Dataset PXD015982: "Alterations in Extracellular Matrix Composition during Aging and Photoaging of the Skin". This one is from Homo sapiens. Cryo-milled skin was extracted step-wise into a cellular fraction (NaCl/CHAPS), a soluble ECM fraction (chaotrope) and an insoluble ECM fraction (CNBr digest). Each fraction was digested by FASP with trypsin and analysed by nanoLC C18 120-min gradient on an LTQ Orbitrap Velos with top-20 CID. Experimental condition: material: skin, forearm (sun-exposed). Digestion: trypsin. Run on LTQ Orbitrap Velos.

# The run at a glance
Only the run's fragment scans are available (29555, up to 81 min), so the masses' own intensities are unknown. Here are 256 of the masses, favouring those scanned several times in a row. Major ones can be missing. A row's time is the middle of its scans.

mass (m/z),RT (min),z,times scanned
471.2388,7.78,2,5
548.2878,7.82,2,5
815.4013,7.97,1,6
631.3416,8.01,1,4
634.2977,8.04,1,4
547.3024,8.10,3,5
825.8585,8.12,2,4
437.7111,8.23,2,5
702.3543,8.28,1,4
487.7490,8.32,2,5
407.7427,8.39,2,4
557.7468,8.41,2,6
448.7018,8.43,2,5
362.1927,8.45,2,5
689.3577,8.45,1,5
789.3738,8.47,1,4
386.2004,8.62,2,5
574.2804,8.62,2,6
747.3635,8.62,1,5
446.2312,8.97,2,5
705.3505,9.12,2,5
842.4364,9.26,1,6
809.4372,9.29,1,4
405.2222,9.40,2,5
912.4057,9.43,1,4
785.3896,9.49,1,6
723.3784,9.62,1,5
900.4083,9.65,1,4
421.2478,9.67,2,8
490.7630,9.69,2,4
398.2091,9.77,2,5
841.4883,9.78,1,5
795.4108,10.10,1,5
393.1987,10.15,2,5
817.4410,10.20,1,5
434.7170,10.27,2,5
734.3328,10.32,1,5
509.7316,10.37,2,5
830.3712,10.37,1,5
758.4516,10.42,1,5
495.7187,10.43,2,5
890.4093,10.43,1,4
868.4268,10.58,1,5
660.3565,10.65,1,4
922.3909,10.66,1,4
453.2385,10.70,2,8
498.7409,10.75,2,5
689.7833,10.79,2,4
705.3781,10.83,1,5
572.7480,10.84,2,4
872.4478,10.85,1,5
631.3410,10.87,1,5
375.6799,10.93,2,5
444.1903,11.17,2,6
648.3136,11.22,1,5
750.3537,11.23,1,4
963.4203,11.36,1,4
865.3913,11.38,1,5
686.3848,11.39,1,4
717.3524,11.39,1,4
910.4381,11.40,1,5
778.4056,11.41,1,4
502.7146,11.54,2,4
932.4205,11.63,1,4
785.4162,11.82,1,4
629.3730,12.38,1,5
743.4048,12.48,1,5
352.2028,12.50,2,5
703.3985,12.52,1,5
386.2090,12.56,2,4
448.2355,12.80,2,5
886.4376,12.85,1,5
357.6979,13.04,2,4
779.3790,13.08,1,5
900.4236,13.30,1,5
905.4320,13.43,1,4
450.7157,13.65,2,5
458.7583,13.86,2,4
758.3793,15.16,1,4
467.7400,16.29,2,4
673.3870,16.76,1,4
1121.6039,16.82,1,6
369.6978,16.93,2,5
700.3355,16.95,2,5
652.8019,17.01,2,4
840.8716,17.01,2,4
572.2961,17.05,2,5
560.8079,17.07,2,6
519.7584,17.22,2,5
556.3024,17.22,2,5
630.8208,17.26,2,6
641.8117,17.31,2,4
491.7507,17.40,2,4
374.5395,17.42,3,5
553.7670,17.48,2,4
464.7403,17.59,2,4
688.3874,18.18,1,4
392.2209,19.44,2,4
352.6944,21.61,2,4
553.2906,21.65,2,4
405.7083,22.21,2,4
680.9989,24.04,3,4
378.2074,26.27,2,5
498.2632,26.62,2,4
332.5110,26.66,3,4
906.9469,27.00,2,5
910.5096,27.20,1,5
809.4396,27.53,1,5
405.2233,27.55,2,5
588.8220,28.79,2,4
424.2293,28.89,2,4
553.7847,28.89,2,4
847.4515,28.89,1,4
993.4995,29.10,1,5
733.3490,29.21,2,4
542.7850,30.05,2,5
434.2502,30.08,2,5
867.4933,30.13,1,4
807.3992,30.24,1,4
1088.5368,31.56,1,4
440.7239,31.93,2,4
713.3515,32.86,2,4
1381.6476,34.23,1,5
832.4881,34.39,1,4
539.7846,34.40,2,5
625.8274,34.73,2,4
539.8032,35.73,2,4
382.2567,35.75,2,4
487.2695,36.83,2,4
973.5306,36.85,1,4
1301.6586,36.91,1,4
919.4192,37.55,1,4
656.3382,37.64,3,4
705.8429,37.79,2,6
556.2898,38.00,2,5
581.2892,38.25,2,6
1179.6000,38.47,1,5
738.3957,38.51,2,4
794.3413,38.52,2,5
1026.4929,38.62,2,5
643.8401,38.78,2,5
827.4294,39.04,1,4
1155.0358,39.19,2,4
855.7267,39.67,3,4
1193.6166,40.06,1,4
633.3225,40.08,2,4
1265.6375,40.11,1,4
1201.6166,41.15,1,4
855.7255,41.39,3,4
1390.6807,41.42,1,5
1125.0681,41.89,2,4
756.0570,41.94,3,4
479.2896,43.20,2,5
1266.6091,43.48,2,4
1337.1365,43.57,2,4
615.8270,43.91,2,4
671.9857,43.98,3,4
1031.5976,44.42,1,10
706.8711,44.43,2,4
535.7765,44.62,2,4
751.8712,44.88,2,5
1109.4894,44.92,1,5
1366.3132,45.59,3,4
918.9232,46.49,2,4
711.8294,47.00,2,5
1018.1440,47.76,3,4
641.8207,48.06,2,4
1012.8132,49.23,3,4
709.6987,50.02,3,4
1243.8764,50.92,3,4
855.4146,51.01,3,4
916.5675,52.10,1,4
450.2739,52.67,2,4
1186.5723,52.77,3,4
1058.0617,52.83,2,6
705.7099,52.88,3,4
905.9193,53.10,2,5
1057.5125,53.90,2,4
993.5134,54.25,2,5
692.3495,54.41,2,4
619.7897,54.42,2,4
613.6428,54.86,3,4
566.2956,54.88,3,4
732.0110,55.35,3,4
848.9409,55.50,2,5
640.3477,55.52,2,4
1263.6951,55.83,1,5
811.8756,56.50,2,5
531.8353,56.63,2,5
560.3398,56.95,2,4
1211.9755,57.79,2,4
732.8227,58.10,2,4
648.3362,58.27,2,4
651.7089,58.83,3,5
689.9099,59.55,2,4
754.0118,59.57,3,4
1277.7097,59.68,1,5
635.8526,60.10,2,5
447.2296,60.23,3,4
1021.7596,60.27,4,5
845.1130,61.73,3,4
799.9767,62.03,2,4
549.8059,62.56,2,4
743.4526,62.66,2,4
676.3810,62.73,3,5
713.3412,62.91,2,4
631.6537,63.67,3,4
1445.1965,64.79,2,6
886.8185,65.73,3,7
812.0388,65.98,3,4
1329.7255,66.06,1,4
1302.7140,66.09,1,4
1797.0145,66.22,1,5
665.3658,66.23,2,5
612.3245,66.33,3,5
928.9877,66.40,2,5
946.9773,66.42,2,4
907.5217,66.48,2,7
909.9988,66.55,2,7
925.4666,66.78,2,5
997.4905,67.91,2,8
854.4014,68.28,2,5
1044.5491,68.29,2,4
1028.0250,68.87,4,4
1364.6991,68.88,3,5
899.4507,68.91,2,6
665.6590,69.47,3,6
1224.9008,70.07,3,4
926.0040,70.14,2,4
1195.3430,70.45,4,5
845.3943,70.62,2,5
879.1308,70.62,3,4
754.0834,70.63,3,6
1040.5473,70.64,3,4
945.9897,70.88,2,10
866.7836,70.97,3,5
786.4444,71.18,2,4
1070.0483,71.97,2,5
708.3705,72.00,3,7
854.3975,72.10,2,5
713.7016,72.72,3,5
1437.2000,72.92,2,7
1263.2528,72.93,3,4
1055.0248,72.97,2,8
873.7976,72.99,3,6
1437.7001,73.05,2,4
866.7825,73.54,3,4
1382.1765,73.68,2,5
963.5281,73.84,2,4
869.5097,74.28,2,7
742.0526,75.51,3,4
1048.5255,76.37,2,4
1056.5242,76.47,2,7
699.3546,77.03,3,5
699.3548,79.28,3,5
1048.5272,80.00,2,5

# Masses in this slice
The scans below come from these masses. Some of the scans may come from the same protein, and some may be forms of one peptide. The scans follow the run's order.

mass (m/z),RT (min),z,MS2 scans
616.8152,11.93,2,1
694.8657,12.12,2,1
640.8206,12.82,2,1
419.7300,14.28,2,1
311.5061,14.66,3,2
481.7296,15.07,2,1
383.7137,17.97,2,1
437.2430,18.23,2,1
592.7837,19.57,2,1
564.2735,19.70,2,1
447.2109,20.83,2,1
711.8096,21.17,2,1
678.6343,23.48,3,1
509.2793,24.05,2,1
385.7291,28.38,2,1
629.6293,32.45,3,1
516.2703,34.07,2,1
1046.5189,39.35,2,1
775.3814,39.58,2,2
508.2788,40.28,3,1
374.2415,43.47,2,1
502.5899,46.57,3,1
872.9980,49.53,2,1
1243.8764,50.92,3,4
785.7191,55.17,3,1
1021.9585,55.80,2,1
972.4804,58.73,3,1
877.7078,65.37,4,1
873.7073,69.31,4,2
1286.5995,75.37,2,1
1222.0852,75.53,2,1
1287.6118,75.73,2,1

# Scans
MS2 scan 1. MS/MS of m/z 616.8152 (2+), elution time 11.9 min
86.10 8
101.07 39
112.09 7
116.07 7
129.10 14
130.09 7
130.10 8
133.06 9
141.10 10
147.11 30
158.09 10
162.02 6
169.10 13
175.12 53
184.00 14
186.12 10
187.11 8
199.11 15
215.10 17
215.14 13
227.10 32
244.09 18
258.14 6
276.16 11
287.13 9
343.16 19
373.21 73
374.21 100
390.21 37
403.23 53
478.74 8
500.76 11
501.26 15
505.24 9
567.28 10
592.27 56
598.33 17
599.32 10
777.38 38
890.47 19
Peaks accounted for: {"175.12": "y1 +R", "390.21": "y3 +QS", "505.24": "y4 +D", "592.27": "y5 +S", "777.38": "y6 +K[+57.0215]", "890.47": "y7 +L", "567.28": "y9^2 +DQ", "215.10": "b2 +VD", "343.16": "b3 +Q", "158.09": "y1-NH3", "500.76": "y8-H2O^2", "501.26": "y8-NH3^2", "187.11": "a2", "86.10": "imm(L/I)", "101.07": "imm(Q)", "112.09": "imm(R-NH3)"}
Possible peptides:
  VDQLK[+57.0215]SDQSR [high, 90%]
Source protein: Keratin, type II cytoskeletal 1 (KRT1, P04264) (or a close relative)

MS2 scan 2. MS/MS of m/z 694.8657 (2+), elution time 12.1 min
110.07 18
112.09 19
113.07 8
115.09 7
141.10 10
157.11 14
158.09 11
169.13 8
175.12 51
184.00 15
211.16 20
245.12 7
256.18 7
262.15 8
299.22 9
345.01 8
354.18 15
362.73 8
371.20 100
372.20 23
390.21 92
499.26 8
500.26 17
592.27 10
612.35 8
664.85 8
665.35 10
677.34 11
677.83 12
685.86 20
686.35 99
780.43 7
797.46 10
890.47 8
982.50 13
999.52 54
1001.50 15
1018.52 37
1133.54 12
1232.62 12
Compared with scan 1, the neutral mass is about 156.10 Da heavier. Recurring here: scan 1's y1, y3, y5 and y7. Moved by the same mass: scan 1's b2 to 371.20 (b3 here), b3 to 499.26 (b4 here).
Peaks accounted for: {"175.12": "y1 +R", "262.15": "y2 +S", "390.21": "y3 +Q", "592.27": "y5 +SD", "890.47": "y7 +LK[+57.0215]", "1018.52": "y8 +Q", "1133.54": "y9 +D", "1232.62": "y10 +V", "256.18": "b2 +RV", "371.20": "b3 +D", "499.26": "b4 +Q", "612.35": "b5 +L", "797.46": "b6 +K[+57.0215]", "999.52": "b8 +SD", "500.26": "b8^2", "157.11": "y1-H2O", "158.09": "y1-NH3", "245.12": "y2-NH3", "372.20": "y3-H2O", "1001.50": "y8-NH3", "354.18": "b3-NH3", "780.43": "b6-NH3", "982.50": "b8-NH3", "685.86": "p-H2O^2", "686.35": "p-NH3^2", "112.09": "imm(R-NH3)"}
Possible peptides:
  RVDQLK[+57.0215]SDQSR [high, 90%]
Source protein: Keratin, type II cytoskeletal 1 (KRT1, P04264) (or a close relative)

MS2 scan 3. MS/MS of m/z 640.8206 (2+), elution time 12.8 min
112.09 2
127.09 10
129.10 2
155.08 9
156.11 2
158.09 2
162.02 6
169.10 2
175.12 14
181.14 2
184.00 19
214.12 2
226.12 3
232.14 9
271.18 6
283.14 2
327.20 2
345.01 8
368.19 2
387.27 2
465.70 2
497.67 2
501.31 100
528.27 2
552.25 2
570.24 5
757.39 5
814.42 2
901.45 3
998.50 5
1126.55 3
Peaks accounted for: {"175.12": "y1 +R", "232.14": "y2 +G", "757.39": "y7", "814.42": "y8 +G", "901.45": "y9 +S", "998.50": "y10 +P", "528.27": "y11^2 +G", "1126.55": "y12 +A", "155.08": "b2 +GP", "226.12": "b3 +A", "283.14": "b4 +G", "158.09": "y1-NH3", "127.09": "a2", "112.09": "imm(R-NH3)"}
Possible peptides:
  GPAGPSGPAGK[+57.0215]DGR [moderate, 70%]
  something unlisted [very low, 30%]
Source protein: Collagen alpha-2(I) chain (COL1A2, P08123), if the peptide is right

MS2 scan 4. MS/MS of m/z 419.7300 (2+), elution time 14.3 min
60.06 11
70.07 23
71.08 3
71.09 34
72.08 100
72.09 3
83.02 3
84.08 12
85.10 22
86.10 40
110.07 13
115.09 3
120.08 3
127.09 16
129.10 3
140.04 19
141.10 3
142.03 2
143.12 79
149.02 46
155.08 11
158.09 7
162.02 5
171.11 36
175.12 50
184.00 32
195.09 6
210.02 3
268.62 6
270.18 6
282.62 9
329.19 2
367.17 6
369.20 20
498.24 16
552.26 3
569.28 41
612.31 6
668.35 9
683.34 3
Peaks accounted for: {"175.12": "y1 +R", "369.20": "y3 +GH", "498.24": "y4 +E", "569.28": "y5 +A", "668.35": "y6 +V", "171.11": "b2 +GL", "270.18": "b3 +V", "158.09": "y1-NH3", "552.26": "y5-NH3", "143.12": "a2", "195.09": "int(GH)", "72.08": "imm(V)", "86.10": "imm(L/I)", "110.07": "imm(H)"}
Possible peptides:
  GLVAEGHR [very high, 99%]
Source protein: Vinculin (VCL, P18206)

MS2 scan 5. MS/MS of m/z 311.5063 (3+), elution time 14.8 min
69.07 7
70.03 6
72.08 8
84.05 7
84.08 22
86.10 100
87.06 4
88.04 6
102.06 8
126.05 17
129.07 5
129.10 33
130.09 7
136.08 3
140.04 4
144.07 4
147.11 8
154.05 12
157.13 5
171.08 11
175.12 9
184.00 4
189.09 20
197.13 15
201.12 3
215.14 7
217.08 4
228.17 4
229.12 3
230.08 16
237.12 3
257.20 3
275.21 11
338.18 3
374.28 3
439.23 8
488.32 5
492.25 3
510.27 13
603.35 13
Peaks accounted for: {"147.11": "y1 +K", "275.21": "y2 +K", "374.28": "y3 +V", "488.32": "y4 +N", "603.35": "y5 +D", "217.08": "b2 +SE", "129.10": "y1-H2O", "130.09": "y1-NH3", "257.20": "y2-H2O", "189.09": "a2", "201.12": "int(ID-CO)", "228.17": "int(VK)", "229.12": "int(ID)", "230.08": "int(DN)", "72.08": "imm(V)", "84.05": "imm(E-H2O)", "84.08": "imm(K-NH3)", "86.10": "imm(L/I)", "87.06": "imm(N)", "88.04": "imm(D)", "102.06": "imm(E)"}
Possible peptides:
  SEIDNVKK [very high, 99%]
Source protein: Keratin, type II cytoskeletal 1 (KRT1, P04264) (or a close relative)

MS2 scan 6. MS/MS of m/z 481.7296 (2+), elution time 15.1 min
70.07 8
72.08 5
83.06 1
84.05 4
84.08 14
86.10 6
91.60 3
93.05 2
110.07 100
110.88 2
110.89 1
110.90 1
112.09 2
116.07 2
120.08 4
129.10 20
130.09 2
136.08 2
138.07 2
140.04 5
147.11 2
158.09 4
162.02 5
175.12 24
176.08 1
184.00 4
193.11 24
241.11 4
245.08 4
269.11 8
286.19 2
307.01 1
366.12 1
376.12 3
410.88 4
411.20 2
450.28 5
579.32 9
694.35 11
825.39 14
Peaks accounted for: {"175.12": "y1 +R", "450.28": "y3 +FK", "579.32": "y4 +E", "694.35": "y5 +D", "825.39": "y6 +M", "269.11": "b2 +HM", "158.09": "y1-NH3", "286.19": "y2-NH3", "366.12": "b3-H2O", "241.11": "a2", "245.08": "int(DE)", "376.12": "int(MDE)", "84.05": "imm(E-H2O)", "84.08": "imm(K-NH3)", "110.07": "imm(H)", "112.09": "imm(R-NH3)", "120.08": "imm(F)"}
Possible peptides:
  HMDEFKR [very high, 99%]
Source protein: Laminin subunit gamma-2 (LAMC2, Q13753)

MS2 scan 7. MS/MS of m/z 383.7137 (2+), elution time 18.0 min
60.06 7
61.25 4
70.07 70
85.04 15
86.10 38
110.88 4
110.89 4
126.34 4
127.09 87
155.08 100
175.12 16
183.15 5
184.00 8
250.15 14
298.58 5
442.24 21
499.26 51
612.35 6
Peaks accounted for: {"175.12": "y1 +R", "442.24": "y4 +PP[+15.9949]G", "499.26": "y5 +G", "612.35": "y6 +I", "155.08": "b2 +GP", "250.15": "b3-H2O", "127.09": "a2", "70.07": "imm(P)", "86.10": "imm(L/I)"}
Possible peptides:
  GPIGPP[+15.9949]GR [moderate, 70%]
  something unlisted [very low, 30%]
Source protein: Collagen alpha-2(V) chain (COL5A2, P05997) (or a close relative), if the peptide is right

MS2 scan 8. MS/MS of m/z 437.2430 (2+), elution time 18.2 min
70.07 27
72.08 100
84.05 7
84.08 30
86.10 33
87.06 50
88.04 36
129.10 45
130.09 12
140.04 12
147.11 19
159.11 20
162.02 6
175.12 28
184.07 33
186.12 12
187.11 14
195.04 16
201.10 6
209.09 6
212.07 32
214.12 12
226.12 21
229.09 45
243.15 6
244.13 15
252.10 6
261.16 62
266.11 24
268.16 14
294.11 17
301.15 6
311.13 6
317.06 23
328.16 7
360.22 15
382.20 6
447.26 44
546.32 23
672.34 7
Peaks accounted for: {"147.11": "y1 +K", "261.16": "y2 +N", "360.22": "y3 +V", "447.26": "y4 +S", "546.32": "y5 +V", "229.09": "b2 +NN", "328.16": "b3 +V", "129.10": "y1-H2O", "130.09": "y1-NH3", "243.15": "y2-H2O", "244.13": "y2-NH3", "212.07": "b2-NH3", "311.13": "b3-NH3", "87.06": "a1", "201.10": "a2", "159.11": "int(VS-CO)", "186.12": "int(NV-CO)", "187.11": "int(VS)", "214.12": "int(NV)", "301.15": "int(SVN)", "72.08": "imm(V)", "84.08": "imm(K-NH3)"}
Possible peptides:
  NNVVSVNK [very high, 99%]
Source protein: Transforming growth factor-beta-induced protein ig-h3 (TGFBI, Q15582)

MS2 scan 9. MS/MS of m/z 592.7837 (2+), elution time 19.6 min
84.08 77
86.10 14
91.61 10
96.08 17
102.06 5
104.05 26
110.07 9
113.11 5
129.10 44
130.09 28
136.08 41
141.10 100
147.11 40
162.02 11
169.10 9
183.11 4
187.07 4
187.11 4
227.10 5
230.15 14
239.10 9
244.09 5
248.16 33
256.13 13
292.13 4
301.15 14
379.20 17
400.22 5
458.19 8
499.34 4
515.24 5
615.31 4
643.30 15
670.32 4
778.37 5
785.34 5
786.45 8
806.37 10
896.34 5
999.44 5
Peaks accounted for: {"147.11": "y1 +K", "248.16": "y2 +T", "379.20": "y3 +M", "670.32": "y6 +GAY", "999.44": "y9 +DVD", "301.15": "b2 +K[+57.0215]D", "400.22": "b3 +V", "515.24": "b4 +D", "643.30": "b6 +GA", "806.37": "b7 +Y", "129.10": "y1-H2O", "130.09": "y1-NH3", "230.15": "y2-H2O", "615.31": "a6", "778.37": "a7", "244.09": "int(DGA)", "292.13": "int(GAY)", "84.08": "imm(K-NH3)", "104.05": "imm(M)", "136.08": "imm(Y)"}
Possible peptides:
  K[+57.0215]DVDGAYMTK [moderate, 65%]
  [+57.0215]-KDVDGAYMTK [very low, 10%]
  something unlisted [very low, 25%]
Source protein: Keratin, type II cytoskeletal 1 (KRT1, P04264) (or a close relative), if the peptide is right

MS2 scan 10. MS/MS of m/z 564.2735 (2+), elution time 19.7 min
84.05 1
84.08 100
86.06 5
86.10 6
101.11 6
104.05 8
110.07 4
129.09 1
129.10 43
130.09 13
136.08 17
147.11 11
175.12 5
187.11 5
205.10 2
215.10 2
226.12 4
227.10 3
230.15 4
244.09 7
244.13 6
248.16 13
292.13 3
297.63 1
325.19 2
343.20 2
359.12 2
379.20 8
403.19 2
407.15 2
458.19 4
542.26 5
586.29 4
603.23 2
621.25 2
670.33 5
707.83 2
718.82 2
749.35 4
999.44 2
Peaks accounted for: {"147.11": "y1 +K", "248.16": "y2 +T", "379.20": "y3 +M", "542.26": "y4 +Y", "670.33": "y6 +GA", "999.44": "y9 +DVD", "244.13": "b2 +KD", "343.20": "b3 +V", "586.29": "b6 +DGA", "749.35": "b7 +Y", "129.10": "y1-H2O", "130.09": "y1-NH3", "230.15": "y2-H2O", "226.12": "b2-H2O", "227.10": "b2-NH3", "325.19": "b3-H2O", "101.11": "a1", "244.09": "int(DGA)", "292.13": "int(GAY)", "407.15": "int(DGAY)", "84.08": "imm(K-NH3)", "104.05": "imm(M)", "136.08": "imm(Y)"}
Possible peptides:
  KDVDGAYMTK [very high, 99%]
Source protein: Keratin, type II cytoskeletal 1 (KRT1, P04264) (or a close relative)

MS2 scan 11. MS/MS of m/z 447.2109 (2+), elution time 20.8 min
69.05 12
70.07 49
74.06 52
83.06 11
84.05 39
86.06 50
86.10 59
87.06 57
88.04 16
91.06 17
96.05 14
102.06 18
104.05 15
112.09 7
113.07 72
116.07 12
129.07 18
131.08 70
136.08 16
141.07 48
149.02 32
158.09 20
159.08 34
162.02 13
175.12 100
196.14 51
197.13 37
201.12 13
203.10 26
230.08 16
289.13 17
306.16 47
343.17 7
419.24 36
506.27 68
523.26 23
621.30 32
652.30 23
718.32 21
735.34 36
Peaks accounted for: {"175.12": "y1 +R", "306.16": "y2 +M", "419.24": "y3 +L", "506.27": "y4 +S", "621.30": "y5 +D", "735.34": "y6 +N", "159.08": "b2 +GT", "158.09": "y1-NH3", "289.13": "y2-NH3", "718.32": "y6-NH3", "141.07": "b2-H2O", "131.08": "a2", "201.12": "int(SL)", "230.08": "int(ND)", "74.06": "imm(T)", "86.10": "imm(L/I)", "87.06": "imm(N)", "88.04": "imm(D)", "104.05": "imm(M)", "112.09": "imm(R-NH3)"}
Possible peptides:
  GTNDSLMR [very high, 99%]
Source protein: Desmin (DES, P17661)

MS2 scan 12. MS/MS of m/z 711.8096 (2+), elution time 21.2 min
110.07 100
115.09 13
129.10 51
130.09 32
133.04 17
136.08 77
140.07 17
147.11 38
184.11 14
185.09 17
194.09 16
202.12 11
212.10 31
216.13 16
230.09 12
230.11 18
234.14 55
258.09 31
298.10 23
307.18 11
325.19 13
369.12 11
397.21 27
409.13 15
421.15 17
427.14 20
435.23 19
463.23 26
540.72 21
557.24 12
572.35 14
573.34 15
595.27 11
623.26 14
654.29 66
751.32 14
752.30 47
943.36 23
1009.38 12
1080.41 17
Peaks accounted for: {"147.11": "y1 +K", "234.14": "y2 +S", "397.21": "y3 +Y", "557.24": "y4 +C[+57.0215]", "654.29": "y5 +P", "943.36": "y7 +C[+57.0215]E", "1080.41": "y8 +H", "540.72": "y8^2", "230.11": "b2 +QT", "129.10": "y1-H2O", "130.09": "y1-NH3", "216.13": "y2-H2O", "212.10": "b2-H2O", "325.19": "b3-H2O", "463.23": "b4-NH3", "623.26": "b5-NH3", "751.32": "b6-H2O", "752.30": "b6-NH3", "1009.38": "b8-NH3", "202.12": "a2", "230.09": "int(PC[+57.0215]-CO)", "258.09": "int(PC[+57.0215])", "298.10": "int(HC[+57.0215])", "409.13": "int(HC[+57.0215]E-H2O)", "421.15": "int(PC[+57.0215]Y)", "427.14": "int(HC[+57.0215]E)", "110.07": "imm(H)", "133.04": "imm(C(cam))", "136.08": "imm(Y)"}
Possible peptides:
  QTIHC[+57.0215]EPC[+57.0215]YSK [very high, 99%]
Source protein: Sciellin (SCEL, O95171)

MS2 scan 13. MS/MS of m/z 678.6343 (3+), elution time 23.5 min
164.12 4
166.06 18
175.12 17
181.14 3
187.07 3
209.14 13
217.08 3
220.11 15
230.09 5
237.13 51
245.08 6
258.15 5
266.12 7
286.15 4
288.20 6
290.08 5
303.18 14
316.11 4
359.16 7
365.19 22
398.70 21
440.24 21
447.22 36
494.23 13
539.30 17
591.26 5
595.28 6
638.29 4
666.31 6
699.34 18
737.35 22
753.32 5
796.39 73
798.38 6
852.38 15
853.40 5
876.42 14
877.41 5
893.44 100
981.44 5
Peaks accounted for: {"175.12": "y1 +R", "303.18": "y3 +GA", "440.24": "y4 +H", "539.30": "y5 +V", "699.34": "y6 +C[+57.0215]", "796.39": "y7 +P", "398.70": "y7^2", "893.44": "y8 +P", "447.22": "y8^2", "237.13": "b2 +VH", "365.19": "b3 +Q", "494.23": "b4 +E", "595.28": "b5 +T", "666.31": "b6 +A", "737.35": "b7 +A", "852.38": "b8 +D", "981.44": "b9 +E", "286.15": "y3-NH3", "876.42": "y8-NH3", "209.14": "a2", "187.07": "int(AD)", "217.08": "int(DE-CO)", "245.08": "int(DE)", "266.12": "int(HQ)", "290.08": "int(EC[+57.0215])", "316.11": "int(ADE)", "359.16": "int(QET)"}
Possible peptides:
  VHQETAADEC[+57.0215]PPC[+57.0215]VHGAR [very high, 99%]
Source protein: Collagen alpha-1(XVI) chain (COL16A1, Q07092)

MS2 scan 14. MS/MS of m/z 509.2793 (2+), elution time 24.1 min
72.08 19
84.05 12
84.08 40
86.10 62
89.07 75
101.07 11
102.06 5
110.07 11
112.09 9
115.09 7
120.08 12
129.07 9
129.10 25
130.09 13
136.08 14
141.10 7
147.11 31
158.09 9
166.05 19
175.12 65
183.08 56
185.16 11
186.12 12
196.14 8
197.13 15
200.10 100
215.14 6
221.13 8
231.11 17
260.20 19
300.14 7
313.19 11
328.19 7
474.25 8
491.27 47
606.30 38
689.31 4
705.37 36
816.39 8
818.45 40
Peaks accounted for: {"175.12": "y1 +R", "491.27": "y3 +MK[+57.0215]", "606.30": "y4 +D", "705.37": "y5 +V", "818.45": "y6 +L", "200.10": "b2 +AQ", "313.19": "b3 +L", "158.09": "y1-NH3", "474.25": "y3-NH3", "183.08": "b2-NH3", "328.19": "int(LVD)", "72.08": "imm(V)", "84.05": "imm(Q-NH3)", "86.10": "imm(L/I)", "101.07": "imm(Q)", "112.09": "imm(R-NH3)"}
Possible peptides:
  AQLVDMK[+57.0215]R [moderate, 75%]
  something unlisted [very low, 25%]
Source protein: Fibrinogen alpha chain (FGA, P02671), if the peptide is right

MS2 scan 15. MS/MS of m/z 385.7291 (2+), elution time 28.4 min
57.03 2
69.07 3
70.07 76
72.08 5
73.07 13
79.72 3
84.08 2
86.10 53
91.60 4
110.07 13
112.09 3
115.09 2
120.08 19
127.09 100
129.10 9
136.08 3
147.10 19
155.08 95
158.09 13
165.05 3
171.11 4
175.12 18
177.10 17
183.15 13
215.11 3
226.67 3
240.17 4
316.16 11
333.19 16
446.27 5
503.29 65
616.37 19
Peaks accounted for: {"175.12": "y1 +R", "333.19": "y3 +TG", "446.27": "y4 +L", "503.29": "y5 +G", "616.37": "y6 +I", "155.08": "b2 +GP", "158.09": "y1-NH3", "215.11": "y2-NH3", "316.16": "y3-NH3", "127.09": "a2", "240.17": "a3", "171.11": "int(IG)", "70.07": "imm(P)", "86.10": "imm(L/I)", "112.09": "imm(R-NH3)"}
Possible peptides:
  GPIGLTGR [very high, 99%]
Source protein: Collagen alpha-1(VII) chain (COL7A1, Q02388)

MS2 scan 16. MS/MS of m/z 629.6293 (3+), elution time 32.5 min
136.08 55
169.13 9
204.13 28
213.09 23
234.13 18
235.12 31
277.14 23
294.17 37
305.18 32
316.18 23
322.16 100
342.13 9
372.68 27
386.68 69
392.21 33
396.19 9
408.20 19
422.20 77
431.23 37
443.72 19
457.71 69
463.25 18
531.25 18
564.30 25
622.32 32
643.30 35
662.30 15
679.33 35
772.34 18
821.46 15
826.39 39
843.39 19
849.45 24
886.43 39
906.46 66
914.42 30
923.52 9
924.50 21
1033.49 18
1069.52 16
Peaks accounted for: {"204.13": "y2 +GK", "305.18": "y3 +T", "392.21": "y4 +S", "463.25": "y5 +A", "564.30": "y6 +T", "679.33": "y7 +D", "826.39": "y8 +F", "294.17": "b2 +HR", "431.23": "b3 +H", "643.30": "b5 +PD", "322.16": "b5^2", "772.34": "b6 +E", "386.68": "b6^2", "843.39": "b7 +A", "422.20": "b7^2", "914.42": "b8 +A", "457.71": "b8^2", "531.25": "b9^2 +F", "662.30": "b11^2 +FD", "277.14": "b2-NH3", "886.43": "a8", "213.09": "int(PD)", "235.12": "int(HP)", "342.13": "int(PDE)"}
Possible peptides:
  HRHPDEAAFFDTASTGK [very high, 99%]
Source protein: Fibrinogen alpha chain (FGA, P02671)

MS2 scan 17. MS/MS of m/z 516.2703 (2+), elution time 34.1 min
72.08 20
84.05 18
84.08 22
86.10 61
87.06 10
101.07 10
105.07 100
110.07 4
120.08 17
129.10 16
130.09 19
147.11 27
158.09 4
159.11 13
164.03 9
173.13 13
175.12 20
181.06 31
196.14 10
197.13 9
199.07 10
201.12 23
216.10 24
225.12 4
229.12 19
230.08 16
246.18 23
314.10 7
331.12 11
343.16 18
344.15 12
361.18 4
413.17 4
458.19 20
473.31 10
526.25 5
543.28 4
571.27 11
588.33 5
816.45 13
Peaks accounted for: {"147.11": "y1 +K", "246.18": "y2 +V", "473.31": "y4 +NI", "588.33": "y5 +D", "816.45": "y7 +DL", "216.10": "b2 +SQ", "331.12": "b3 +D", "129.10": "y1-H2O", "130.09": "y1-NH3", "199.07": "b2-NH3", "314.10": "b3-NH3", "343.16": "int(LDN)", "344.15": "int(DLD)", "458.19": "int(DLDN)", "72.08": "imm(V)", "84.05": "imm(Q-NH3)", "84.08": "imm(K-NH3)", "86.10": "imm(L/I)", "87.06": "imm(N)", "101.07": "imm(Q)"}
Possible peptides:
  SQDLDNIVK [very high, 99%]
Source protein: Sciellin (SCEL, O95171)

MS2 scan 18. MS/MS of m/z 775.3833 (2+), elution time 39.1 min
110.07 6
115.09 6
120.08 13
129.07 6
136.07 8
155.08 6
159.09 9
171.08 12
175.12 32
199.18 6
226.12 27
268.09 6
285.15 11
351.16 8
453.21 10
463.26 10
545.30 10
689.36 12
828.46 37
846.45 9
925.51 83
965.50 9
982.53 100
Peaks accounted for: {"175.12": "y1 +R", "545.30": "y5", "828.46": "y8 +P[+15.9949]GL", "925.51": "y9 +P", "463.26": "y9^2", "982.53": "y10 +G", "689.36": "y14^2", "965.50": "y10-NH3", "268.09": "b3-H2O", "155.08": "int(GP)", "171.08": "int(P[+15.9949]G)", "226.12": "int(PQ)"}
Possible peptides:
  GDP[+15.9949]GPQGPP[+15.9949]GLALGER [very low, 35%]
  something unlisted [moderate, 65%]
Source protein: Collagen alpha-1(VII) chain (COL7A1, Q02388), if the peptide is right

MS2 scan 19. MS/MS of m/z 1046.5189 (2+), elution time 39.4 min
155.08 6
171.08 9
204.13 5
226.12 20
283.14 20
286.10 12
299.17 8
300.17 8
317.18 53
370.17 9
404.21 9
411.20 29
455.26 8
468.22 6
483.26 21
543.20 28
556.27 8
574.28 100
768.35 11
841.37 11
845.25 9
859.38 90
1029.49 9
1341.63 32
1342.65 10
Peaks accounted for: {"204.13": "y2 +GK", "317.18": "y3 +P[+15.9949]", "404.21": "y4 +S", "574.28": "y6 +P[+15.9949]G", "859.38": "y9 +P[+15.9949]GD", "1029.49": "y11 +GI", "1341.63": "y15", "299.17": "y3-H2O", "556.27": "y6-H2O", "841.37": "y9-H2O", "155.08": "int(GP)", "171.08": "int(P[+15.9949]G)", "226.12": "int(PQ)", "283.14": "int(GPQ)", "286.10": "int(P[+15.9949]GD)", "370.17": "int(QP[+15.9949]GA)", "411.20": "int(PQGQ)", "483.26": "int(P[+15.9949]GAAGI)", "543.20": "int(P[+15.9949]GDP[+15.9949]GS)"}
Possible peptides:
  GLLGPQGQP[+15.9949]GAAGIP[+15.9949]GDP[+15.9949]GSP[+15.9949]GK [very low, 35%]
  something unlisted [moderate, 65%]
Source protein: Collagen alpha-1(VII) chain (COL7A1, Q02388), if the peptide is right

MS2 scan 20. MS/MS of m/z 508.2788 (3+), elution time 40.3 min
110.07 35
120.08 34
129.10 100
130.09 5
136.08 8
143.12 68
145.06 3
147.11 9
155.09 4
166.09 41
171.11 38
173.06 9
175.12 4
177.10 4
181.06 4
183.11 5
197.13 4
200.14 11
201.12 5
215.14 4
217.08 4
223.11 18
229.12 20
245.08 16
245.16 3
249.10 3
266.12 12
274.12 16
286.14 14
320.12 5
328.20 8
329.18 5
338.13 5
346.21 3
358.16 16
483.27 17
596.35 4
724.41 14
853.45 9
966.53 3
Peaks accounted for: {"147.11": "y1 +K", "346.21": "y3 +QA", "483.27": "y4 +H", "596.35": "y5 +L", "724.41": "y7 +GA", "853.45": "y8 +E", "966.53": "y9 +L", "200.14": "b2 +AK", "129.10": "y1-H2O", "130.09": "y1-NH3", "201.12": "y2-NH3", "328.20": "y3-H2O", "329.18": "y3-NH3", "183.11": "b2-NH3", "358.16": "int(LDE)", "110.07": "imm(H)"}
Possible peptides:
  AKLDELEGALHQAK [very high, 99%]
Source protein: Keratin, type II cytoskeletal 74 (KRT74, Q7RTS7) (or a close relative)

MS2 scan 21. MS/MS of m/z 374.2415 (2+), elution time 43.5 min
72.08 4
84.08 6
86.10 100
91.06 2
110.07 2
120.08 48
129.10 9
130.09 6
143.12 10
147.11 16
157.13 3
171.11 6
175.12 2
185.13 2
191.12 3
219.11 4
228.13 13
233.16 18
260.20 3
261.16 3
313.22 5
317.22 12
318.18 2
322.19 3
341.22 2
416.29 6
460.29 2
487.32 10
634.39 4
Peaks accounted for: {"147.11": "y1 +K", "260.20": "y2 +I", "317.22": "y3 +G", "416.29": "y4 +V", "487.32": "y5 +A", "634.39": "y6 +F", "261.16": "b2 +LF", "129.10": "y1-H2O", "130.09": "y1-NH3", "233.16": "a2", "143.12": "int(AV-CO)", "171.11": "int(AV)", "191.12": "int(FA-CO)", "219.11": "int(FA)", "228.13": "int(AVG)", "318.18": "int(FAV)", "341.22": "int(AVGI)", "72.08": "imm(V)", "84.08": "imm(K-NH3)", "86.10": "imm(L/I)", "120.08": "imm(F)"}
Possible peptides:
  LFAVGIK [very high, 99%]
Source protein: Collagen alpha-1(VII) chain (COL7A1, Q02388)

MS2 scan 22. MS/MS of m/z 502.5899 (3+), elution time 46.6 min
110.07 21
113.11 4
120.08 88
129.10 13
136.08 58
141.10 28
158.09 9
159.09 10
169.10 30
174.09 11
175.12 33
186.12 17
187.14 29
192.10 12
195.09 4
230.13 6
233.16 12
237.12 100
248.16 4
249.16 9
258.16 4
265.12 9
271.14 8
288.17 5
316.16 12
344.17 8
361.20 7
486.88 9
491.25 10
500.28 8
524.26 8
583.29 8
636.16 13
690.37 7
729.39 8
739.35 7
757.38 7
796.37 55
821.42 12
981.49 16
Peaks accounted for: {"175.12": "y1 +R", "361.20": "y2 +W", "524.26": "y3 +Y", "739.35": "y5 +SQ", "796.37": "y6 +G", "981.49": "y7 +K[+57.0215]", "491.25": "y7^2", "265.12": "b2 +TY", "158.09": "y1-NH3", "344.17": "y2-NH3", "237.12": "a2", "120.08": "imm(F)", "136.08": "imm(Y)", "159.09": "imm(W)"}
Possible peptides:
  TYLFK[+57.0215]GSQYWR [high, 90%]
Source protein: Vitronectin (VTN, P04004)

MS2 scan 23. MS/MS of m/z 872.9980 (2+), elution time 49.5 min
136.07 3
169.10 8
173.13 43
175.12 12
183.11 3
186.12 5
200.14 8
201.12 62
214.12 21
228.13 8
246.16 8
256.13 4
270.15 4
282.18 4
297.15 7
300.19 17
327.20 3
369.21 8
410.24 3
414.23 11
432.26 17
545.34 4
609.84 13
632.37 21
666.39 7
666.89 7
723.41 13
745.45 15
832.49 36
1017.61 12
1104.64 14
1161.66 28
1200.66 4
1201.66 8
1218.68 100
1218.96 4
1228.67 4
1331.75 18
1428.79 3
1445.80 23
Peaks accounted for: {"175.12": "y1 +R", "246.16": "y2 +A", "432.26": "y4 +SV", "545.34": "y5 +I", "632.37": "y6 +S", "745.45": "y7 +I", "832.49": "y8 +S", "1017.61": "y9 +K[+57.0215]", "1104.64": "y10 +S", "1161.66": "y11 +G", "1218.68": "y12 +G", "609.84": "y12^2", "1331.75": "y13 +L", "666.39": "y13^2", "1445.80": "y14 +N", "723.41": "y14^2", "201.12": "b2 +SL", "300.19": "b3 +V", "414.23": "b4 +N", "1200.66": "b12", "1201.66": "y12-NH3", "1428.79": "y14-NH3", "183.11": "b2-H2O", "282.18": "b3-H2O", "173.13": "a2", "186.12": "int(VN-CO)", "200.14": "int(NL-CO)", "214.12": "int(VN)", "228.13": "int(NL)", "327.20": "int(LVN)"}
Possible peptides:
  SLVNLGGSK[+57.0215]SISISVAR [high, 90%]
Source protein: Keratin, type II cytoskeletal 1 (KRT1, P04264) (or a close relative)

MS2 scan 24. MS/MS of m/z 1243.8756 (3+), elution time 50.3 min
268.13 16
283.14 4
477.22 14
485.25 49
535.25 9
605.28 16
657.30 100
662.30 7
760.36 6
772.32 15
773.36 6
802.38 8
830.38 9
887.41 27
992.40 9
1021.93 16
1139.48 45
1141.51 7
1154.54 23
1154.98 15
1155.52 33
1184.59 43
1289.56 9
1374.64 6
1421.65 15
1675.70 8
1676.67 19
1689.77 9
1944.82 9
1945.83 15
Peaks accounted for: {"485.25": "y3 +FYR", "657.30": "y5 +GD", "772.32": "y6 +D", "992.40": "y8 +GY", "1139.48": "y9 +F", "1675.70": "y15", "1944.82": "y18 +P[+15.9949]GV", "1154.98": "y22^2", "283.14": "b3 +GPQ", "477.22": "b5 +GH", "605.28": "b6 +Q", "662.30": "b7 +G", "830.38": "b9 +PA", "887.41": "b10 +G", "1154.54": "b13 +PP[+15.9949]G", "1421.65": "b16 +P[+15.9949]PG", "268.13": "int(GPP[+15.9949])", "535.25": "int(PP[+15.9949]GP[+15.9949]PG)", "1945.83": "y18 isotope"}
Possible peptides:
  GPQGHQGPAGPP[+15.9949]GP[+15.9949]PGP[+15.9949]PGPP[+15.9949]GVSGGGYDFGYDGDFYR [very low, 10%]
  GPQGHQGPAGP[+15.9949]PGPP[+15.9949]GP[+15.9949]PGPP[+15.9949]GVSGGGYDFGYDGDFYR [very low, 10%]
  GPQGHQGPAGP[+15.9949]PGP[+15.9949]PGPP[+15.9949]GPP[+15.9949]GVSGGGYDFGYDGDFYR [very low, 10%]
  something unlisted [moderate, 70%]
Source protein: Collagen alpha-2(I) chain (COL1A2, P08123), if the peptide is right

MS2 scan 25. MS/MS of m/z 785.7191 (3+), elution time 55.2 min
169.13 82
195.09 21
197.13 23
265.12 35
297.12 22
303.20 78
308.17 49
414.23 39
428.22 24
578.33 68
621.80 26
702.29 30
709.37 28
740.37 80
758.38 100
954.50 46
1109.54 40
Peaks accounted for: {"303.20": "y3 +GVK", "578.33": "y5 +FQ", "709.37": "y6 +M", "1109.54": "y10", "308.17": "b3 +LGH", "758.38": "b7", "428.22": "b8^2 +P", "954.50": "b9 +V", "414.23": "y4-NH3", "740.37": "b7-H2O", "169.13": "int(PV-CO)", "195.09": "int(GH)", "197.13": "int(PV)"}
Possible peptides:
  LGHYSLSPVYESGQQMFQGVK [high, 90%]
Source protein: Kallikrein-5 (KLK5, Q9Y337)

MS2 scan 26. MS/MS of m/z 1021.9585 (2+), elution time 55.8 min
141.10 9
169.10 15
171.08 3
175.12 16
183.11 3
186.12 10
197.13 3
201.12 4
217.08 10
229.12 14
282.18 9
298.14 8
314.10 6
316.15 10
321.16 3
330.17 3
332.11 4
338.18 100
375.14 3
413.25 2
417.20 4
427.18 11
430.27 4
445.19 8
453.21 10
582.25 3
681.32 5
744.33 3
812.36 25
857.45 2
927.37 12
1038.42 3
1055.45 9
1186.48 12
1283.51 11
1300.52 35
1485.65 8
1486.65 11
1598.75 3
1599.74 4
Peaks accounted for: {"175.12": "y1 +R", "338.18": "y2 +Y", "453.21": "y3 +D", "582.25": "y4 +E", "681.32": "y5 +V", "812.36": "y6 +M", "927.37": "y7 +D", "1055.45": "y8 +Q", "1186.48": "y9 +M", "1300.52": "y10 +N", "1485.65": "y11 +K[+57.0215]", "1598.75": "y12 +L", "229.12": "b2 +LD", "316.15": "b3 +S", "445.19": "b4 +E", "857.45": "b7 +LK[+57.0215]N", "321.16": "y2-NH3", "1038.42": "y8-NH3", "1283.51": "y10-NH3", "298.14": "b3-H2O", "427.18": "b4-H2O", "201.12": "a2", "417.20": "a4", "217.08": "int(SE)", "314.10": "int(DSE-H2O)", "330.17": "int(SEL)", "332.11": "int(DSE)", "375.14": "int(MQD)", "413.25": "int(LK[+57.0215]N)", "1486.65": "y11 isotope", "1599.74": "y12 isotope"}
Possible peptides:
  LDSELK[+57.0215]NMQDMVEDYR [high, 90%]
Source protein: Keratin, type II cytoskeletal 1 (KRT1, P04264) (or a close relative)

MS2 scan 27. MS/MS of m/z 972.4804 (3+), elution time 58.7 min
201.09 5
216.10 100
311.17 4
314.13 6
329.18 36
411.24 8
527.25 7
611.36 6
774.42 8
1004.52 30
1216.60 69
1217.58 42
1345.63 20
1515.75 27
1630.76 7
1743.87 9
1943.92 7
Peaks accounted for: {"411.24": "y3 +HVR", "611.36": "y5 +TV", "774.42": "y6 +Y", "1004.52": "y8 +TE", "1216.60": "y10 +PD", "1345.63": "y11 +E", "1515.75": "y13 +GL", "1630.76": "y14 +D", "1743.87": "y15 +L", "1943.92": "y17 +AE", "216.10": "b2 +SQ", "329.18": "b3 +L", "311.17": "b3-H2O", "201.09": "int(EA)", "314.13": "int(PDT)"}
Possible peptides:
  SQLVSGEATVAELDGLEPDTEYTVHVR [high, 90%]
Source protein: Collagen alpha-1(VII) chain (COL7A1, Q02388)

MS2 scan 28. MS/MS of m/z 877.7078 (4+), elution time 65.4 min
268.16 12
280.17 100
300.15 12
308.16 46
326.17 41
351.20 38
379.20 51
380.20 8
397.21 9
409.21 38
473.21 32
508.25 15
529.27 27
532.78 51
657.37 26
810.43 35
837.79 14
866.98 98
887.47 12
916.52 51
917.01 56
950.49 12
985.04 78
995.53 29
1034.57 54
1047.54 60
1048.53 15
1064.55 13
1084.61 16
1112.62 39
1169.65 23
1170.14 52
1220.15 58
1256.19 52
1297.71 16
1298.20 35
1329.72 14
Peaks accounted for: {"529.27": "y4", "1064.55": "y9", "532.78": "y9^2", "810.43": "y14^2", "866.98": "y15^2 +I", "916.52": "y16^2 +V", "985.04": "y17^2 +H", "1034.57": "y18^2 +V", "1112.62": "y20^2 +GV", "1169.65": "y21^2 +N", "1220.15": "y22^2 +T", "326.17": "b3 +EPV", "397.21": "b4 +A", "950.49": "y8-NH3", "1047.54": "y9-NH3", "308.16": "b3-H2O", "379.20": "b4-H2O", "508.25": "b5-H2O", "268.16": "int(PVA)", "300.15": "int(VAE)", "473.21": "int(PDIM[+15.9949])"}
Possible peptides:
  EPVAEPDIM[+15.9949]ATNGVVHVITNVLQPPANRPQER [high, 90%]
Source protein: Transforming growth factor-beta-induced protein ig-h3 (TGFBI, Q15582)

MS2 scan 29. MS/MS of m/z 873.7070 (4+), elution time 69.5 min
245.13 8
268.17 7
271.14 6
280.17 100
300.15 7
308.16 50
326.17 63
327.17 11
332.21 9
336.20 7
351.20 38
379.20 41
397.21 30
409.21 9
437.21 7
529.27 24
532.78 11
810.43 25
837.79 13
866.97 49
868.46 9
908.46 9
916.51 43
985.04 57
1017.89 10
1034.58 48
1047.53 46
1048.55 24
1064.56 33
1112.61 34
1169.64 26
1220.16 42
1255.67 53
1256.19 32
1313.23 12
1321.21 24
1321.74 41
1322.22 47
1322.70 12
Against scan 28, this peptide measures about 16.00 Da lighter. The peaks in common include scan 28's y14^2, y15^2, y16^2, y17^2, y18^2, y20^2, y21^2 and y22^2.
Peaks accounted for: {"529.27": "y4", "1064.56": "y9", "532.78": "y9^2", "810.43": "y14^2", "866.97": "y15^2 +I", "916.51": "y16^2 +V", "985.04": "y17^2 +H", "1034.58": "y18^2 +V", "1112.61": "y20^2 +GV", "1169.64": "y21^2 +N", "1220.16": "y22^2 +T", "1255.67": "y23^2 +A", "1321.21": "y24^2 +M", "326.17": "b3 +EPV", "397.21": "b4 +A", "1047.53": "y9-NH3", "308.16": "b3-H2O", "379.20": "b4-H2O", "245.13": "int(IM)", "268.17": "int(PVA)", "271.14": "int(NGV)", "300.15": "int(VAE)", "336.20": "int(VVH)"}
Possible peptides:
  EPVAEPDIMATNGVVHVITNVLQPPANRPQER [high, 90%]
Source protein: Transforming growth factor-beta-induced protein ig-h3 (TGFBI, Q15582)

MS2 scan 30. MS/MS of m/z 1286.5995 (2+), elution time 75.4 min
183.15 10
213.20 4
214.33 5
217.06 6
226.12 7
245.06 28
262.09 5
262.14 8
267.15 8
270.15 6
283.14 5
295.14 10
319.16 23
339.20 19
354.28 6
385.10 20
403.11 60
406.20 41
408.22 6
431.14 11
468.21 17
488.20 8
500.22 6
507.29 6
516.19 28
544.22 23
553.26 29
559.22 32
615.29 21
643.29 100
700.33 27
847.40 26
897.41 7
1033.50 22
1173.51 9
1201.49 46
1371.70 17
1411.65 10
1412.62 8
Peaks accounted for: {"262.14": "y2 +DK", "319.16": "y3 +G", "406.20": "y4 +S", "553.26": "y5 +F", "700.33": "y6 +F", "847.40": "y7 +F", "1033.50": "y9 +SV", "1371.70": "y12 +PIQ", "245.06": "b2 +M[+15.9949]D[-18.0106]", "431.14": "b3 +W", "544.22": "b4 +L", "643.29": "b5 +V", "1201.49": "b10", "1411.65": "b12 +PI", "217.06": "a2", "1173.51": "a10", "262.09": "int(TC[+57.0215])", "267.15": "int(FF-CO)", "270.15": "int(PAT)", "295.14": "int(FF)", "339.20": "int(PIQ)", "559.22": "int(PATC[+57.0215]E)"}
Possible peptides:
  M[+15.9949]D[-18.0106]WLVPATC[+57.0215]EPIQSVFFFSGDK [high, 85%]
  something unlisted [very low, 15%]
Source protein: Vitronectin (VTN, P04004)

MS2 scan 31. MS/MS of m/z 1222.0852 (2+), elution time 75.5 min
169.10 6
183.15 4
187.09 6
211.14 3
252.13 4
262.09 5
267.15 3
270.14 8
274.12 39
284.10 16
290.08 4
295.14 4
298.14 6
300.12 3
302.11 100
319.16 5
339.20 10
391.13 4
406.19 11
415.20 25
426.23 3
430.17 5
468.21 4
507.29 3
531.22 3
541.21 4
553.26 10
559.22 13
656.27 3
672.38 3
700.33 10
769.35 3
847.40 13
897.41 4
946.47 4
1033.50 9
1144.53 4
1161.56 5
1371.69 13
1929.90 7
Against scan 30, this peptide measures about 129.03 Da lighter. Shared peaks include that scan's y3, y4, y5, y6, y7, y9 and y12. Moved by the same mass: that scan's b3 to 302.11 (b2 here), b4 to 415.20 (b3 here).
Peaks accounted for: {"319.16": "y3 +GDK", "406.19": "y4 +S", "553.26": "y5 +F", "700.33": "y6 +F", "847.40": "y7 +F", "946.47": "y8 +V", "1033.50": "y9 +S", "1161.56": "y10 +Q", "1371.69": "y12 +PI", "1929.90": "y17", "302.11": "b2 +DW", "415.20": "b3 +L", "1144.53": "y10-NH3", "284.10": "b2-H2O", "274.12": "a2", "169.10": "int(PA)", "183.15": "int(PI-CO)", "211.14": "int(PI)", "252.13": "int(PAT-H2O)", "262.09": "int(TC[+57.0215])", "267.15": "int(FF-CO)", "270.14": "int(PAT)", "290.08": "int(C[+57.0215]E)", "295.14": "int(FF)", "339.20": "int(PIQ)", "391.13": "int(TC[+57.0215]E)", "426.23": "int(PIQS)", "430.17": "int(PATC[+57.0215])", "559.22": "int(PATC[+57.0215]E)", "656.27": "int(PATC[+57.0215]EP)", "672.38": "int(PIQSVF)"}
Possible peptides:
  DWLVPATC[+57.0215]EPIQSVFFFSGDK [very high, 99%]
Source protein: Vitronectin (VTN, P04004)

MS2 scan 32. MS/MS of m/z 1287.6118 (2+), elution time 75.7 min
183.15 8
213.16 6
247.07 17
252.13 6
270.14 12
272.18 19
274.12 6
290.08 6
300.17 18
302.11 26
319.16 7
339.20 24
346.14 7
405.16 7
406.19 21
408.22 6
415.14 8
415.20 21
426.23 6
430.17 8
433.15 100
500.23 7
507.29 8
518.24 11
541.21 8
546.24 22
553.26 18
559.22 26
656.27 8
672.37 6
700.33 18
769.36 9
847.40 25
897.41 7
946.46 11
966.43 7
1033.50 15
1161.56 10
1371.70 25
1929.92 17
Compared with scan 31, this peptide measures about 131.05 Da heavier. Recurring here: scan 31's y4, y5, y6, y7, y8, y9, y10 and y12. Moved by the same mass: that scan's b3 to 546.24 (b4 here).
Peaks accounted for: {"319.16": "y3 +GDK", "406.19": "y4 +S", "553.26": "y5 +F", "700.33": "y6 +F", "847.40": "y7 +F", "946.46": "y8 +V", "1033.50": "y9 +S", "1161.56": "y10 +Q", "1371.70": "y12 +PI", "247.07": "b2 +MD", "433.15": "b3 +W", "546.24": "b4 +L", "415.14": "b3-H2O", "405.16": "a3", "518.24": "a4", "213.16": "int(LV)", "252.13": "int(PAT-H2O)", "270.14": "int(PAT)", "272.18": "int(WL-CO)", "274.12": "int(DW-CO)", "290.08": "int(C[+57.0215]E)", "300.17": "int(WL)", "302.11": "int(DW)", "339.20": "int(PIQ)", "415.20": "int(DWL)", "426.23": "int(PIQS)", "430.17": "int(PATC[+57.0215])", "559.22": "int(PATC[+57.0215]E)", "656.27": "int(PATC[+57.0215]EP)", "672.37": "int(PIQSVF)"}
Possible peptides:
  MDWLVPATC[+57.0215]EPIQSVFFFSGDK [high, 90%]
Source protein: Vitronectin (VTN, P04004)

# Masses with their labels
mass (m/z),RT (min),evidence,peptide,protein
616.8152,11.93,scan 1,VDQLK[+57.0215]SDQSR,KRT1 (or a close relative)
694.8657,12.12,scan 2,RVDQLK[+57.0215]SDQSR,KRT1 (or a close relative)
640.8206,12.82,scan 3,GPAGPSGPAGK[+57.0215]DGR (uncertain),"COL1A2, if the peptide is right"
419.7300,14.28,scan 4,GLVAEGHR,VCL
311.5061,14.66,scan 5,SEIDNVKK,KRT1 (or a close relative)
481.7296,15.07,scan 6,HMDEFKR,LAMC2
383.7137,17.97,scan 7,GPIGPP[+15.9949]GR (uncertain),"COL5A2 (or a close relative), if the peptide is right"
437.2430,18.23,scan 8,NNVVSVNK,TGFBI
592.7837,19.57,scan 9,K[+57.0215]DVDGAYMTK (uncertain),"KRT1 (or a close relative), if the peptide is right"
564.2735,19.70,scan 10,KDVDGAYMTK,KRT1 (or a close relative)
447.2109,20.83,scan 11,GTNDSLMR,DES
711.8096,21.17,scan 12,QTIHC[+57.0215]EPC[+57.0215]YSK,SCEL
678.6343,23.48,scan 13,VHQETAADEC[+57.0215]PPC[+57.0215]VHGAR,COL16A1
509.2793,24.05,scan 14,AQLVDMK[+57.0215]R (uncertain),"FGA, if the peptide is right"
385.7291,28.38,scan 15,GPIGLTGR,COL7A1
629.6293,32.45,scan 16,HRHPDEAAFFDTASTGK,FGA
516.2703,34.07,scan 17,SQDLDNIVK,SCEL
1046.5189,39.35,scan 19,GLLGPQGQP[+15.9949]GAAGIP[+15.9949]GDP[+15.9949]GSP[+15.9949]GK (only a guess),"COL7A1, if the peptide is right"
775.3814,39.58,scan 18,GDP[+15.9949]GPQGPP[+15.9949]GLALGER (only a guess),"COL7A1, if the peptide is right"
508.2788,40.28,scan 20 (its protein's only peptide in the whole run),AKLDELEGALHQAK,KRT74 (or a close relative) (rests on one peptide)
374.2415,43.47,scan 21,LFAVGIK,COL7A1
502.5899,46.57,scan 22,TYLFK[+57.0215]GSQYWR,VTN
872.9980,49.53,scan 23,SLVNLGGSK[+57.0215]SISISVAR,KRT1 (or a close relative)
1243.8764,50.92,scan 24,GPQGHQGPAGPP[+15.9949]GP[+15.9949]PGP[+15.9949]PGPP[+15.9949]GVSGGGYDFGYDGDFYR (only a guess),"COL1A2, if the peptide is right"
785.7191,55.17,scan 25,LGHYSLSPVYESGQQMFQGVK,KLK5
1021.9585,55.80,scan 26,LDSELK[+57.0215]NMQDMVEDYR,KRT1 (or a close relative)
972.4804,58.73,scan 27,SQLVSGEATVAELDGLEPDTEYTVHVR,COL7A1
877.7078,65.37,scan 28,EPVAEPDIM[+15.9949]ATNGVVHVITNVLQPPANRPQER,TGFBI
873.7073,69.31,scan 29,EPVAEPDIMATNGVVHVITNVLQPPANRPQER,TGFBI
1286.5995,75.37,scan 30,M[+15.9949]D[-18.0106]WLVPATC[+57.0215]EPIQSVFFFSGDK,VTN
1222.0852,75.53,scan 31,DWLVPATC[+57.0215]EPIQSVFFFSGDK,VTN
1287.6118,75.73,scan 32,MDWLVPATC[+57.0215]EPIQSVFFFSGDK,VTN

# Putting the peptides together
- Scans 1, 2, 5, 10, 23 and 26: 6 peptides of Keratin, type II cytoskeletal 1 (KRT1, P04264). These scans cover residues 66-82, 241-267, 289-298 and 410-417 of its 644 residues. Scan 9 may belong here too.
- Scans 8, 28 and 29: 2 peptides of Transforming growth factor-beta-induced protein ig-h3 (TGFBI, Q15582). These scans cover residues 603-642 of its 683 residues.
- Scans 12 and 17: 2 peptides of Sciellin (SCEL, O95171). These scans cover residues 232-240 and 671-681 of its 688 residues.
- Scans 15, 21 and 27: 3 peptides of Collagen alpha-1(VII) chain (COL7A1, Q02388). These scans cover residues 170-176, 728-754 and 1595-1602 of its 2944 residues. Scans 18 and 19 may belong here too.
- Scans 22, 30, 31 and 32: 3 peptides of Vitronectin (VTN, P04004). These scans cover residues 219-229 and 422-443 of its 478 residues.